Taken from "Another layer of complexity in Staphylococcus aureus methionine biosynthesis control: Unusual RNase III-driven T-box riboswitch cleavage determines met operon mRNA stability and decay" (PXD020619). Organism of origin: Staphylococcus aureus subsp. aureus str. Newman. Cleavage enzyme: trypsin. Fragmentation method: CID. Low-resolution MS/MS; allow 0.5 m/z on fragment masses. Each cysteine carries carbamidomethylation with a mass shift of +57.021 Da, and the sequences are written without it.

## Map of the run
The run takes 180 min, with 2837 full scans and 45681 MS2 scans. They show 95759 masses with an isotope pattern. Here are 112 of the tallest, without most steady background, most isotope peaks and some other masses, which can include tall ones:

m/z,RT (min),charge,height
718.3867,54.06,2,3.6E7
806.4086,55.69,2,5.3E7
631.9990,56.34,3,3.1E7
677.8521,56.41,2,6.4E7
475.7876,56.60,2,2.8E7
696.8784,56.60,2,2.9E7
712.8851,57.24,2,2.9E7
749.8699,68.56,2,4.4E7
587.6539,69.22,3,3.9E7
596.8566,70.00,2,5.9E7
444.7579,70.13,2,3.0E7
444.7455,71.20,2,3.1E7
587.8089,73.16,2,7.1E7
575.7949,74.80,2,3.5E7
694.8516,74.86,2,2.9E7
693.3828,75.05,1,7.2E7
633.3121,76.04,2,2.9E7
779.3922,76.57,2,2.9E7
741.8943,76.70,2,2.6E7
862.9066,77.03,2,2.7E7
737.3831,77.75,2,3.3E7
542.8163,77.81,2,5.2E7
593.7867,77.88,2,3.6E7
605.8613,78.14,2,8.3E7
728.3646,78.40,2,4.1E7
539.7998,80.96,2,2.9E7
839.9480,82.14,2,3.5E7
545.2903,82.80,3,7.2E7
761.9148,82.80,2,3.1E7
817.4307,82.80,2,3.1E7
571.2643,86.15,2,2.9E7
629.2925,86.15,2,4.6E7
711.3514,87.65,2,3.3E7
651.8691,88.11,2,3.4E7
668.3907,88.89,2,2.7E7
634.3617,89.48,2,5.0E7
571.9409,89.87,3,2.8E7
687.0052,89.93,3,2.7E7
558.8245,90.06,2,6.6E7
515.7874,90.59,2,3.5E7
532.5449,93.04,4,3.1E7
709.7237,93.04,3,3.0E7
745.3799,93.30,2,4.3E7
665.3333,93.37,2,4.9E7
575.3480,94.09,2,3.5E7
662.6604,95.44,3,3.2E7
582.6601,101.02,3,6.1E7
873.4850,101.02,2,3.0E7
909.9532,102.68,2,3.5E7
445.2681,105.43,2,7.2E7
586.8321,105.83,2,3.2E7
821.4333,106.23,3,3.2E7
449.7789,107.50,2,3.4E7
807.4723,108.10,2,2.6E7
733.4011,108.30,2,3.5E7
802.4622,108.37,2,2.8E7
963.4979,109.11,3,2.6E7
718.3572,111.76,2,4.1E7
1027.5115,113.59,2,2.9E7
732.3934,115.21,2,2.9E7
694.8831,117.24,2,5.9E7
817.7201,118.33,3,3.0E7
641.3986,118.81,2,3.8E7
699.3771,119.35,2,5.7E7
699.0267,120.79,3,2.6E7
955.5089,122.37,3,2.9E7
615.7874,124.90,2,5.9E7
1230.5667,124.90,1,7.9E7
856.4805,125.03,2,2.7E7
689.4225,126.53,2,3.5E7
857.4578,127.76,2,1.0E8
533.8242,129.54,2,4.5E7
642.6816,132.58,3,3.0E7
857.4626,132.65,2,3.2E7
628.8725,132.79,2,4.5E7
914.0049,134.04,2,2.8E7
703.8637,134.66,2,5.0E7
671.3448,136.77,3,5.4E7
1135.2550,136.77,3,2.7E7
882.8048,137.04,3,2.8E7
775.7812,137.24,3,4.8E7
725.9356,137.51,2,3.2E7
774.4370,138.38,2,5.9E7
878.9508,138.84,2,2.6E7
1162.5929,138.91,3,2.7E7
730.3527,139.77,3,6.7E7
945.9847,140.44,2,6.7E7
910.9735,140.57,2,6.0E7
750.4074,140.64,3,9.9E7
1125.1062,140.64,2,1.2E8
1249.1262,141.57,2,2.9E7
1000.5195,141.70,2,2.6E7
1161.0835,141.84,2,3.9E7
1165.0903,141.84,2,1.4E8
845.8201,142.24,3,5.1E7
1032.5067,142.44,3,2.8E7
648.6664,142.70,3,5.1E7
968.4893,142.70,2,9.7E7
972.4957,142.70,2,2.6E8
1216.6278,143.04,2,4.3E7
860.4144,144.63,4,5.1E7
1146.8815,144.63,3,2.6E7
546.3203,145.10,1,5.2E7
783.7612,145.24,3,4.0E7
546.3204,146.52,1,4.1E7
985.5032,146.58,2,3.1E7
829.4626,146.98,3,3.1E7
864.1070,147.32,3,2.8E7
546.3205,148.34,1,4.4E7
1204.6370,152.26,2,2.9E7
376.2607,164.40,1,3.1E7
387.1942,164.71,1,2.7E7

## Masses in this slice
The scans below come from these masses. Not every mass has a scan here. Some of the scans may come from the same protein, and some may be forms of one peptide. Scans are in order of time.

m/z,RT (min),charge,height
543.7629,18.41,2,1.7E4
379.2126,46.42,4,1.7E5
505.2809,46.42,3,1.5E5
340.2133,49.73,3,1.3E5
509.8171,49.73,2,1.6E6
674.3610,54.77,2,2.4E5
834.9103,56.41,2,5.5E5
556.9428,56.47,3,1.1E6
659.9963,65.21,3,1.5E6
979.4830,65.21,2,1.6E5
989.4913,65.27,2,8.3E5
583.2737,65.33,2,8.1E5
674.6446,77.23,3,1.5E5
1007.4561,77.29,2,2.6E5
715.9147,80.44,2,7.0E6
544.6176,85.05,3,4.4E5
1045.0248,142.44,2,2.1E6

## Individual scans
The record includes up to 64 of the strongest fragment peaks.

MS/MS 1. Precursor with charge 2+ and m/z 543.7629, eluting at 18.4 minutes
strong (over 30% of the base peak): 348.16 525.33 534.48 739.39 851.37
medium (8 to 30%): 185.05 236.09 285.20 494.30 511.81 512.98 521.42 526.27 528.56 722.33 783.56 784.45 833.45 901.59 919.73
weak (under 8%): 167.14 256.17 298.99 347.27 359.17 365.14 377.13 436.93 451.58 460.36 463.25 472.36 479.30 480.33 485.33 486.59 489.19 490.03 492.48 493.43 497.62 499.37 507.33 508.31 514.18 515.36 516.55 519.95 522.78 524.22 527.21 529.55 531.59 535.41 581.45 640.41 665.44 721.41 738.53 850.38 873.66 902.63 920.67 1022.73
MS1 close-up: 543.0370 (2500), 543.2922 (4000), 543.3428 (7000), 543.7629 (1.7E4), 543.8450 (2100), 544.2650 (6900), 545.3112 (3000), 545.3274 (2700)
Assignment: VK(+8.01)EGSDDYR(+10.01) [near certain, 99%]
From: Aspartyl/glutamyl-tRNA(Asn/Gln) amidotransferase subunit B (gatB, A6QIC7)
Fragment matches:
185.05,y1
348.16,y2
463.25,y3
665.44,y5
722.33,y6
851.37,y7
494.30,y8++
236.09,b2
739.39,b7
167.14,y1-H2O
833.45,y7-H2O
347.27,b3-H2O
721.41,b7-H2O
534.48,prec-H2O++

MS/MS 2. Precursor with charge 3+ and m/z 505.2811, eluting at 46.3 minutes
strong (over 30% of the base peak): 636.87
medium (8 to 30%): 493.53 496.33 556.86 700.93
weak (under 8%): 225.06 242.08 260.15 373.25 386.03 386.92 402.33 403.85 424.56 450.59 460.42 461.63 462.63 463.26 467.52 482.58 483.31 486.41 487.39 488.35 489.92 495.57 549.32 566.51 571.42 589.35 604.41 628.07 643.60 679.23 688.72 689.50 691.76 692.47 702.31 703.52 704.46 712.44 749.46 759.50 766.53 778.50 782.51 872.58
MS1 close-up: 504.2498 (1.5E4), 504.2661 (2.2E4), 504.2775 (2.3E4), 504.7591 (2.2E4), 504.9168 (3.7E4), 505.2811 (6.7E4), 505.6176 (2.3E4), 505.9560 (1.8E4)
Assignment: IQCIVEAEHLK(+8.01)R(+10.01) [near certain, 99%]
From: Guanylate kinase (gmk, P65219)
Fragment matches:
556.86,y9++
636.87,y10++
700.93,y11++
242.08,b2
628.07,y10-H2O++

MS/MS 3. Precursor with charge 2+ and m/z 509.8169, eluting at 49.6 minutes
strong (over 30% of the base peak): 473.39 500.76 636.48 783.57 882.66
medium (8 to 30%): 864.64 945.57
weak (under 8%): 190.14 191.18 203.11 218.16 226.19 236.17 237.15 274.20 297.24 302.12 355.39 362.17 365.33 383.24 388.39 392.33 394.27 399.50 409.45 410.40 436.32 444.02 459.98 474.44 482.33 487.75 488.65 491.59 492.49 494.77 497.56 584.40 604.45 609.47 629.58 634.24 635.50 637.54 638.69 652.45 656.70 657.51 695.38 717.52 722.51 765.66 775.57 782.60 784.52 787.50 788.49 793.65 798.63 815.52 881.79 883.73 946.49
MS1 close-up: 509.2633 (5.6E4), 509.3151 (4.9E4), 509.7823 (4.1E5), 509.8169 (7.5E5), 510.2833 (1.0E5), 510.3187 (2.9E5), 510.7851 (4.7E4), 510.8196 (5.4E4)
Assignment: K(+8.01)VFPELAAK(+8.01) [near certain, 99%]
From: Aspartyl/glutamyl-tRNA(Asn/Gln) amidotransferase subunit B (gatB, A6QIC7)
Fragment matches:
226.19,y2
410.40,y4
636.48,y6
783.57,y7
882.66,y8
236.17,b2
609.47,b5
722.51,b6
793.65,b7
864.64,b8
365.33,b3-H2O
775.57,b7-H2O
355.39,a3
500.76,prec-H2O++
637.54,y6 iso1
784.52,y7 iso1
883.73,y8 iso1

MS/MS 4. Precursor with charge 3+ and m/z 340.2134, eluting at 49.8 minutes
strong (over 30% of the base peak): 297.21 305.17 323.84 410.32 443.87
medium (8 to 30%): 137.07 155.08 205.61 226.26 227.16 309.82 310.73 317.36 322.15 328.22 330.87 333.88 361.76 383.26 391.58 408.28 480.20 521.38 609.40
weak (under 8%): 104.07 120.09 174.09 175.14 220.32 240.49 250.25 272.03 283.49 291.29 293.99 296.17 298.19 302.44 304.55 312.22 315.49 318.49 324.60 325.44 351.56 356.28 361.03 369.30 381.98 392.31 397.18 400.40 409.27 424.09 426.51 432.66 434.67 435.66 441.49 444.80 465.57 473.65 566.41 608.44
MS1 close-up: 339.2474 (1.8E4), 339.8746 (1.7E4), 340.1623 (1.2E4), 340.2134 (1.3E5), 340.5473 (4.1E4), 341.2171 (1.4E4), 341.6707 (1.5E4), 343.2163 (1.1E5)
The same neutral mass as scan 3, in a different charge state and at about the same time. The peaks in common include that scan's b5, y2 and y4.
Assignment: K(+8.01)VFPELAAK(+8.01) [near certain, 99%]
From: Aspartyl/glutamyl-tRNA(Asn/Gln) amidotransferase subunit B (gatB, A6QIC7)
Fragment matches:
155.08,y1
226.26,y2
297.21,y3
410.32,y4
205.61,y4++
383.26,b3
480.20,b4
609.40,b5
305.17,b5++
361.76,b6++
137.07,y1-H2O
521.38,y5-H2O
309.82,y6-H2O++
120.09,F immonium

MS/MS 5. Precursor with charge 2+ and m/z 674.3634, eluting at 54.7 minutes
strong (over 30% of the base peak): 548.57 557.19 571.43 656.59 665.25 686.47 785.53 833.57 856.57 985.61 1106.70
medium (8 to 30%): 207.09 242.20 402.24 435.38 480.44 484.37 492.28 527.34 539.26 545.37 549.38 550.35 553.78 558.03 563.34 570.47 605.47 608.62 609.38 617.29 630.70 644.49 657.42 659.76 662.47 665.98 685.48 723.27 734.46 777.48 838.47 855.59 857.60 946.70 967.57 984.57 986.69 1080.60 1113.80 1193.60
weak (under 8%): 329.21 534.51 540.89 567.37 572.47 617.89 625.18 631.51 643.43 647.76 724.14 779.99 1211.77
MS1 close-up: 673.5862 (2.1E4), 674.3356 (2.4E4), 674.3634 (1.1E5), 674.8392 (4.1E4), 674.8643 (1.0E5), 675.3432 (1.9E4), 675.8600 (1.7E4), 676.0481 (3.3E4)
Assignment: IQCIVEAEHLK(+8.01) [near certain, 99%]
From: Guanylate kinase (gmk, P65219)
Fragment matches:
534.51,y4
605.47,y5
734.46,y6
833.57,y7
946.70,y8
1106.70,y9
617.89,y10++
242.20,b2
402.24,b3
1080.60,b9
540.89,b9++
1193.60,b10
665.25,prec-H2O++

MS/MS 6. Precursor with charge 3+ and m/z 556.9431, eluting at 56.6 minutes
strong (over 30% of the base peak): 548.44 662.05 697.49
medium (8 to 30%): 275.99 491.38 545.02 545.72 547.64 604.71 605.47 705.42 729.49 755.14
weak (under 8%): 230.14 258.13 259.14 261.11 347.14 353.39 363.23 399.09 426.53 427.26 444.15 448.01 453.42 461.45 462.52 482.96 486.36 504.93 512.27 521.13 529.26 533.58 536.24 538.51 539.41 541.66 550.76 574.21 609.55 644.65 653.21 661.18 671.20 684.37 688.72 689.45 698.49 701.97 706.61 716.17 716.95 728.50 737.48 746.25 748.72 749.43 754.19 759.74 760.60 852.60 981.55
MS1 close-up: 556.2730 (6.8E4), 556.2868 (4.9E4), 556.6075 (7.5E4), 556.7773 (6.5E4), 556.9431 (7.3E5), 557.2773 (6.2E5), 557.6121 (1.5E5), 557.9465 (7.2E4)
Assignment: CDANISLR(+10.01)PYGQEK(+8.01) [near certain, 99%]
From: Aspartyl/glutamyl-tRNA(Asn/Gln) amidotransferase subunit B (gatB, A6QIC7)
Fragment matches:
729.49,y6
504.93,y8++
548.44,y9++
604.71,y10++
662.05,y11++
697.49,y12++
755.14,y13++
275.99,b2
347.14,b3
574.21,b5
661.18,b6
444.15,b4-NH3

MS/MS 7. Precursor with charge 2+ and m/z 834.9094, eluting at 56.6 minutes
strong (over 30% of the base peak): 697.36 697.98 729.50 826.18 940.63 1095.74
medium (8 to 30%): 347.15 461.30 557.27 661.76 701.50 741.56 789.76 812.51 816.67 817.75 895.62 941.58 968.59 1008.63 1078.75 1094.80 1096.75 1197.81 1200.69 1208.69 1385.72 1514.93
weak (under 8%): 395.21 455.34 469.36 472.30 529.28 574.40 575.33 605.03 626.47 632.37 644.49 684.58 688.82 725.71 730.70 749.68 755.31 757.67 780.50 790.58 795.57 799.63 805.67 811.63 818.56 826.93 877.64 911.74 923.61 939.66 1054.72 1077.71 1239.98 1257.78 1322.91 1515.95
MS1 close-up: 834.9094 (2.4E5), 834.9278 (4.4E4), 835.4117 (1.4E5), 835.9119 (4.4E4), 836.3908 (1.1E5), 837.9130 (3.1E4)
The same neutral mass as scan 6, in a different charge state and at about the same time. The peaks in common include that scan's b3, b5, y6, y10++ and y12++.
Assignment: CDANISLR(+10.01)PYGQEK(+8.01) [near certain, 99%]
From: Aspartyl/glutamyl-tRNA(Asn/Gln) amidotransferase subunit B (gatB, A6QIC7)
Fragment matches:
469.36,y4
632.37,y5
729.50,y6
895.62,y7
1008.63,y8
1095.74,y9
1208.69,y10
605.03,y10++
1322.91,y11
697.36,y12++
347.15,b3
461.30,b4
574.40,b5
940.63,b8
1200.69,b10
1257.78,b11
1385.72,b12
1514.93,b13
877.64,y7-H2O
1077.71,y9-H2O
1078.75,y9-NH3
557.27,b5-NH3
644.49,b6-NH3
923.61,b8-NH3
826.18,prec-H2O++
941.58,b8 iso1
1096.75,y9 iso1
1515.95,b13 iso1

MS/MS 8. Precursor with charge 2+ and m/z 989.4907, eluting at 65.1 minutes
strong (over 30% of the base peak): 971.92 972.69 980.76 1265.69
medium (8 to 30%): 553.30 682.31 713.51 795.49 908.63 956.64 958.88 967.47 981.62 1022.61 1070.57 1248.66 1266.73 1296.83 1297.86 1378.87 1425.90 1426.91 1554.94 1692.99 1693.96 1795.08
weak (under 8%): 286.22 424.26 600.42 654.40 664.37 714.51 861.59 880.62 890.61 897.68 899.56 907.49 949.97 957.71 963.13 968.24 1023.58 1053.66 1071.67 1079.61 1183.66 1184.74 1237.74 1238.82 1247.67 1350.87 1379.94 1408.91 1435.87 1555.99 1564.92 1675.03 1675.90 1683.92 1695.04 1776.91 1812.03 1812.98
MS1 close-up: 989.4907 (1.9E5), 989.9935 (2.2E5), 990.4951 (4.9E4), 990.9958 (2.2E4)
Assignment: R(+10.01)QEEELLNGGEIGQETR(+10.01) [near certain, 99%]
From: Aspartyl/glutamyl-tRNA(Asn/Gln) amidotransferase subunit B (gatB, A6QIC7)
Fragment matches:
286.22,y2
600.42,y5
713.51,y6
899.56,y8
956.64,y9
1070.57,y10
1183.66,y11
1296.83,y12
1425.90,y13
1554.94,y14
1683.92,y15
1812.03,y16
424.26,b3
553.30,b4
682.31,b5
795.49,b6
908.63,b7
1022.61,b8
1079.61,b9
1265.69,b11
1378.87,b12
1435.87,b13
1692.99,b15
1053.66,y10-NH3
1408.91,y13-NH3
664.37,b5-H2O
890.61,b7-H2O
1247.67,b11-H2O
1248.66,b11-NH3
1675.03,b15-H2O
1776.91,b16-NH3
654.40,a5
880.62,a7
1237.74,a11
1350.87,a12
980.76,prec-H2O++
714.51,y6 iso1
957.71,y9 iso1
1023.58,b8 iso1
1071.67,y10 iso1
1184.74,y11 iso1
1266.73,b11 iso1
1297.86,y12 iso1
1379.94,b12 iso1
1426.91,y13 iso1
1555.99,y14 iso1
1693.96,b15 iso1
1812.98,y16 iso1

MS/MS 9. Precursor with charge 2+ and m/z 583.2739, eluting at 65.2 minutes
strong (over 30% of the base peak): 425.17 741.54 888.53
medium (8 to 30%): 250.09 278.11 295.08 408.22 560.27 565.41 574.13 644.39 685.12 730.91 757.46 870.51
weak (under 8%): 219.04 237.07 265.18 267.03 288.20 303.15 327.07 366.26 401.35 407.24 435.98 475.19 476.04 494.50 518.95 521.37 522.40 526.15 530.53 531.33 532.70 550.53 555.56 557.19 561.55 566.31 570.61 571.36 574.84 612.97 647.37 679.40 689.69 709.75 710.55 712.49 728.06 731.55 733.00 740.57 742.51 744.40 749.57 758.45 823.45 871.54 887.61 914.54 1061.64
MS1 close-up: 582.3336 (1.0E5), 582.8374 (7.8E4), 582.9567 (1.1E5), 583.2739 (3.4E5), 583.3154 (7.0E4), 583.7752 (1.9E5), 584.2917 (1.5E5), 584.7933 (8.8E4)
Assignment: NYFYPDNPK(+8.01) [near certain, 99%]
From: Aspartyl/glutamyl-tRNA(Asn/Gln) amidotransferase subunit B (gatB, A6QIC7)
Fragment matches:
366.26,y3
741.54,y6
888.53,y7
278.11,b2
425.17,b3
685.12,b5
914.54,b7
870.51,y7-H2O
407.24,b3-H2O
408.22,b3-NH3
571.36,b4-NH3
250.09,a2
560.27,y5-H2O or a4
574.13,prec-H2O++
742.51,y6 iso1

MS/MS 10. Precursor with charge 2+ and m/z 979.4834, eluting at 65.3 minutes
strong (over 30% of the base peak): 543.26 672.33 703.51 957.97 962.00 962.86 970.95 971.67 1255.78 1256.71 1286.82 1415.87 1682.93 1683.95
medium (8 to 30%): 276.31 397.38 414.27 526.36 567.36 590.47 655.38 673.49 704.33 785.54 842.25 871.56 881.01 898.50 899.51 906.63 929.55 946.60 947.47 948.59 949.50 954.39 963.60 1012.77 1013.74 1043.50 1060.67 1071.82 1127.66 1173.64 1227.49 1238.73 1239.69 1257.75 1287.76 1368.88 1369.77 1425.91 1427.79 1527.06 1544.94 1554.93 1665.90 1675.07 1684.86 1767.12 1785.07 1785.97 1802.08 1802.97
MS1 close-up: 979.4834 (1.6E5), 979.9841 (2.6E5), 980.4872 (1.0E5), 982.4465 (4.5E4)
Assignment: RQEEELLNGGEIGQETR [near certain, 99%]
From: Aspartyl/glutamyl-tRNA(Asn/Gln) amidotransferase subunit B (gatB, A6QIC7)
Fragment matches:
276.31,y2
590.47,y5
703.51,y6
946.60,y9
1060.67,y10
1173.64,y11
1286.82,y12
1415.87,y13
1544.94,y14
1802.08,y16
414.27,b3
543.26,b4
672.33,b5
785.54,b6
898.50,b7
1012.77,b8
1255.78,b11
1368.88,b12
1425.91,b13
1682.93,b15
842.25,b15++
871.56,y8-H2O
929.55,y9-NH3
397.38,b3-NH3
526.36,b4-NH3
655.38,b5-NH3
1238.73,b11-NH3
1665.90,b15-NH3
970.95,prec-H2O++
673.49,b5 iso1
704.33,y6 iso1
899.51,b7 iso1
947.47,y9 iso1
1013.74,b8 iso1
1256.71,b11 iso1
1287.76,y12 iso1
1369.77,b12 iso1
1683.95,b15 iso1

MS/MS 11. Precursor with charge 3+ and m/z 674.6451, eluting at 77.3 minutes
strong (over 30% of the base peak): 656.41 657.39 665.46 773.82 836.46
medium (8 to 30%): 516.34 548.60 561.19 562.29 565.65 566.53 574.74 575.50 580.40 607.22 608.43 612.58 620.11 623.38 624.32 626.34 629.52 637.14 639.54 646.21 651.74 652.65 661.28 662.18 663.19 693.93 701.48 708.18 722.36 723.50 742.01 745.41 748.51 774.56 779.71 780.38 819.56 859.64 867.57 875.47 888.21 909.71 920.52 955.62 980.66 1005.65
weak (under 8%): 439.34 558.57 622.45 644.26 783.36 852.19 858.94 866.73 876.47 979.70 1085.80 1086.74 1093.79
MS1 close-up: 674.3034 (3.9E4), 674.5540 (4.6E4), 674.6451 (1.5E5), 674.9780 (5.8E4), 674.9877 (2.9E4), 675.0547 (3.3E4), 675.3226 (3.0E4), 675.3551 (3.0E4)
Assignment: FVNEALDNNEQSVEDYK(+8.01) [likely, 80%]
From: Aspartyl/glutamyl-tRNA(Asn/Gln) amidotransferase subunit B (gatB, A6QIC7), if the peptide is right
Fragment matches:
562.29,y4
661.28,y5
748.51,y6
1005.65,y8
561.19,b5
644.26,y5-NH3
656.41,b6-H2O
657.39,b6-NH3

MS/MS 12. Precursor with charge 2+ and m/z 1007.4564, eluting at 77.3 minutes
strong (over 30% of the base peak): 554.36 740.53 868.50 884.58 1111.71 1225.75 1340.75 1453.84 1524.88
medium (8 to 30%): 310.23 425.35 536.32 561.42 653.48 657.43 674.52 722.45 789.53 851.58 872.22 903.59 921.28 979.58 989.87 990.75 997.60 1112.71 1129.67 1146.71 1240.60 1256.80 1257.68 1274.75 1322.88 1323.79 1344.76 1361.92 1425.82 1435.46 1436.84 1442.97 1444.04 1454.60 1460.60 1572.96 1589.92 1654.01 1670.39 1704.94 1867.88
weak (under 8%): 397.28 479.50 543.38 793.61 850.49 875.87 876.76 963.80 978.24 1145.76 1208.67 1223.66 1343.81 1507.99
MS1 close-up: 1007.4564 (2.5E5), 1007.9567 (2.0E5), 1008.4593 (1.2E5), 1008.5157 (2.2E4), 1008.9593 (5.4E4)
Assignment: FVNEALDNNEQSVEDYK [near certain, 99%]
From: Aspartyl/glutamyl-tRNA(Asn/Gln) amidotransferase subunit B (gatB, A6QIC7)
Fragment matches:
310.23,y2
425.35,y3
554.36,y4
653.48,y5
740.53,y6
868.50,y7
997.60,y8
1111.71,y9
1225.75,y10
1340.75,y11
1453.84,y12
1524.88,y13
1654.01,y14
884.58,y15++
561.42,b5
674.52,b6
789.53,b7
903.59,b8
1146.71,b10
1274.75,b11
1589.92,b14
1704.94,b15
1867.88,b16
536.32,y4-H2O
722.45,y6-H2O
850.49,y7-H2O
851.58,y7-NH3
979.58,y8-H2O
1208.67,y10-NH3
1436.84,y12-NH3
1507.99,y13-NH3
543.38,b5-H2O
657.43,b6-NH3
1129.67,b10-NH3
1256.80,b11-H2O
1257.68,b11-NH3
1343.81,b12-H2O
1344.76,b12-NH3
1112.71,y9 iso1

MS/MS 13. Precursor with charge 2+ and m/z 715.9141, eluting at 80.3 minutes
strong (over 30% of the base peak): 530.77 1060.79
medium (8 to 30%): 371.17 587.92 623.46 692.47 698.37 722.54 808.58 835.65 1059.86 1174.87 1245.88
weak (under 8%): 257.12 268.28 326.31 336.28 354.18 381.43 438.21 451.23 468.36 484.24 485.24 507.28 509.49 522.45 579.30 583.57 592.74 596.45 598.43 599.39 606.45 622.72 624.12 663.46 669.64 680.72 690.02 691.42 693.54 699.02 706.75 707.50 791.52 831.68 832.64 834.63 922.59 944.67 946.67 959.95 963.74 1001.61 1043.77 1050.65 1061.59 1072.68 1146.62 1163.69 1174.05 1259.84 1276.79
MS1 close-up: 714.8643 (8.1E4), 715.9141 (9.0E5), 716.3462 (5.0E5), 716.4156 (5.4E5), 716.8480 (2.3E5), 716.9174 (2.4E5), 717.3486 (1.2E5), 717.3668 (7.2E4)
Assignment: GQANPQLVNQLLK(+8.01) [near certain, 99%]
From: Aspartyl/glutamyl-tRNA(Asn/Gln) amidotransferase subunit B (gatB, A6QIC7)
Fragment matches:
268.28,y2
381.43,y3
509.49,y4
623.46,y5
722.54,y6
835.65,y7
963.74,y8
1060.79,y9
530.77,y9++
1174.87,y10
587.92,y10++
1245.88,y11
257.12,b3
371.17,b4
468.36,b5
596.45,b6
808.58,b8
922.59,b9
1050.65,b10
1163.69,b11
1276.79,b12
354.18,b4-NH3
579.30,b6-NH3
691.42,b7-H2O
692.47,b7-NH3
791.52,b8-NH3
1146.62,b11-NH3
1259.84,b12-NH3
693.54,b7-NH3 iso1

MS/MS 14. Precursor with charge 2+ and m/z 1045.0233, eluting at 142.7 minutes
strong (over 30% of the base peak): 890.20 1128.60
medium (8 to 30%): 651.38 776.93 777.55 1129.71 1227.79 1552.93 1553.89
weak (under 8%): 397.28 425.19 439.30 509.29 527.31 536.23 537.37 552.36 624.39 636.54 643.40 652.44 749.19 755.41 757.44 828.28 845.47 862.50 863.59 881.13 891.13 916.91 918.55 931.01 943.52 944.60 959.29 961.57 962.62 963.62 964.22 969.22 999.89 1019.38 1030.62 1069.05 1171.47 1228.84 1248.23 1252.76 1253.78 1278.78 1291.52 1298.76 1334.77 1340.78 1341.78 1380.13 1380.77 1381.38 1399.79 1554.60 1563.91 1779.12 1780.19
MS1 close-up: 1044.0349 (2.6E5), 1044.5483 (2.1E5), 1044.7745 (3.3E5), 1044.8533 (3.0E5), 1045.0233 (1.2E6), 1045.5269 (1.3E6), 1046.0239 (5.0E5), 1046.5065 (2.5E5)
Assignment: YFPEPDIVPLYIDDAWK(+8.01) [near certain, 99%]
From: Aspartyl/glutamyl-tRNA(Asn/Gln) amidotransferase subunit B (gatB, A6QIC7)
Fragment matches:
527.31,y4
755.41,y6
918.55,y7
1128.60,y9
1227.79,y10
1340.78,y11
1552.93,y13
776.93,y13++
890.20,y15++
537.37,b4
862.50,b7
961.57,b8
1334.77,b11
881.13,y15-H2O++
863.59,b7 iso1
962.62,b8 iso1
1129.71,y9 iso1
1228.84,y10 iso1
1341.78,y11 iso1
1553.89,y13 iso1

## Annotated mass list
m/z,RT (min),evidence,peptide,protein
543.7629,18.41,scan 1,VK(+8.01)EGSDDYR(+10.01),gatB
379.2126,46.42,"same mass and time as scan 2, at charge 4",IQCIVEAEHLK(+8.01)R(+10.01),gmk
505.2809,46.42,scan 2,IQCIVEAEHLK(+8.01)R(+10.01),gmk
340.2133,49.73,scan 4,K(+8.01)VFPELAAK(+8.01),gatB
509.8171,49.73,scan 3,K(+8.01)VFPELAAK(+8.01),gatB
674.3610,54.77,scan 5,IQCIVEAEHLK(+8.01),gmk
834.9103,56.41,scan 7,CDANISLR(+10.01)PYGQEK(+8.01),gatB
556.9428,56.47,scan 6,CDANISLR(+10.01)PYGQEK(+8.01),gatB
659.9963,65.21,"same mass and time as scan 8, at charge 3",R(+10.01)QEEELLNGGEIGQETR(+10.01),gatB
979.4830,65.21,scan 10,RQEEELLNGGEIGQETR,gatB
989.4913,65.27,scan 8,R(+10.01)QEEELLNGGEIGQETR(+10.01),gatB
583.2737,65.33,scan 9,NYFYPDNPK(+8.01),gatB
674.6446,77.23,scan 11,FVNEALDNNEQSVEDYK(+8.01) (uncertain),"gatB, if the peptide is right"
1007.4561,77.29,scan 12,FVNEALDNNEQSVEDYK,gatB
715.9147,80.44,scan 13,GQANPQLVNQLLK(+8.01),gatB
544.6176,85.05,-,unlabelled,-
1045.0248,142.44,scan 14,YFPEPDIVPLYIDDAWK(+8.01),gatB

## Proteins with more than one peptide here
- Scans 1, 3, 4, 6, 7, 8, 9, 10, 12, 13 and 14: 8 peptides of Aspartyl/glutamyl-tRNA(Asn/Gln) amidotransferase subunit B (gatB, A6QIC7). These scans cover residues 80-88, 191-204, 230-246, 260-285, 388-396, 421-437 and 457-469 of its 475 residues. Scan 11 may belong here too.
- Scans 2 and 5: 2 peptides of Guanylate kinase (gmk, P65219). These scans cover residues 180-191 of its 207 residues.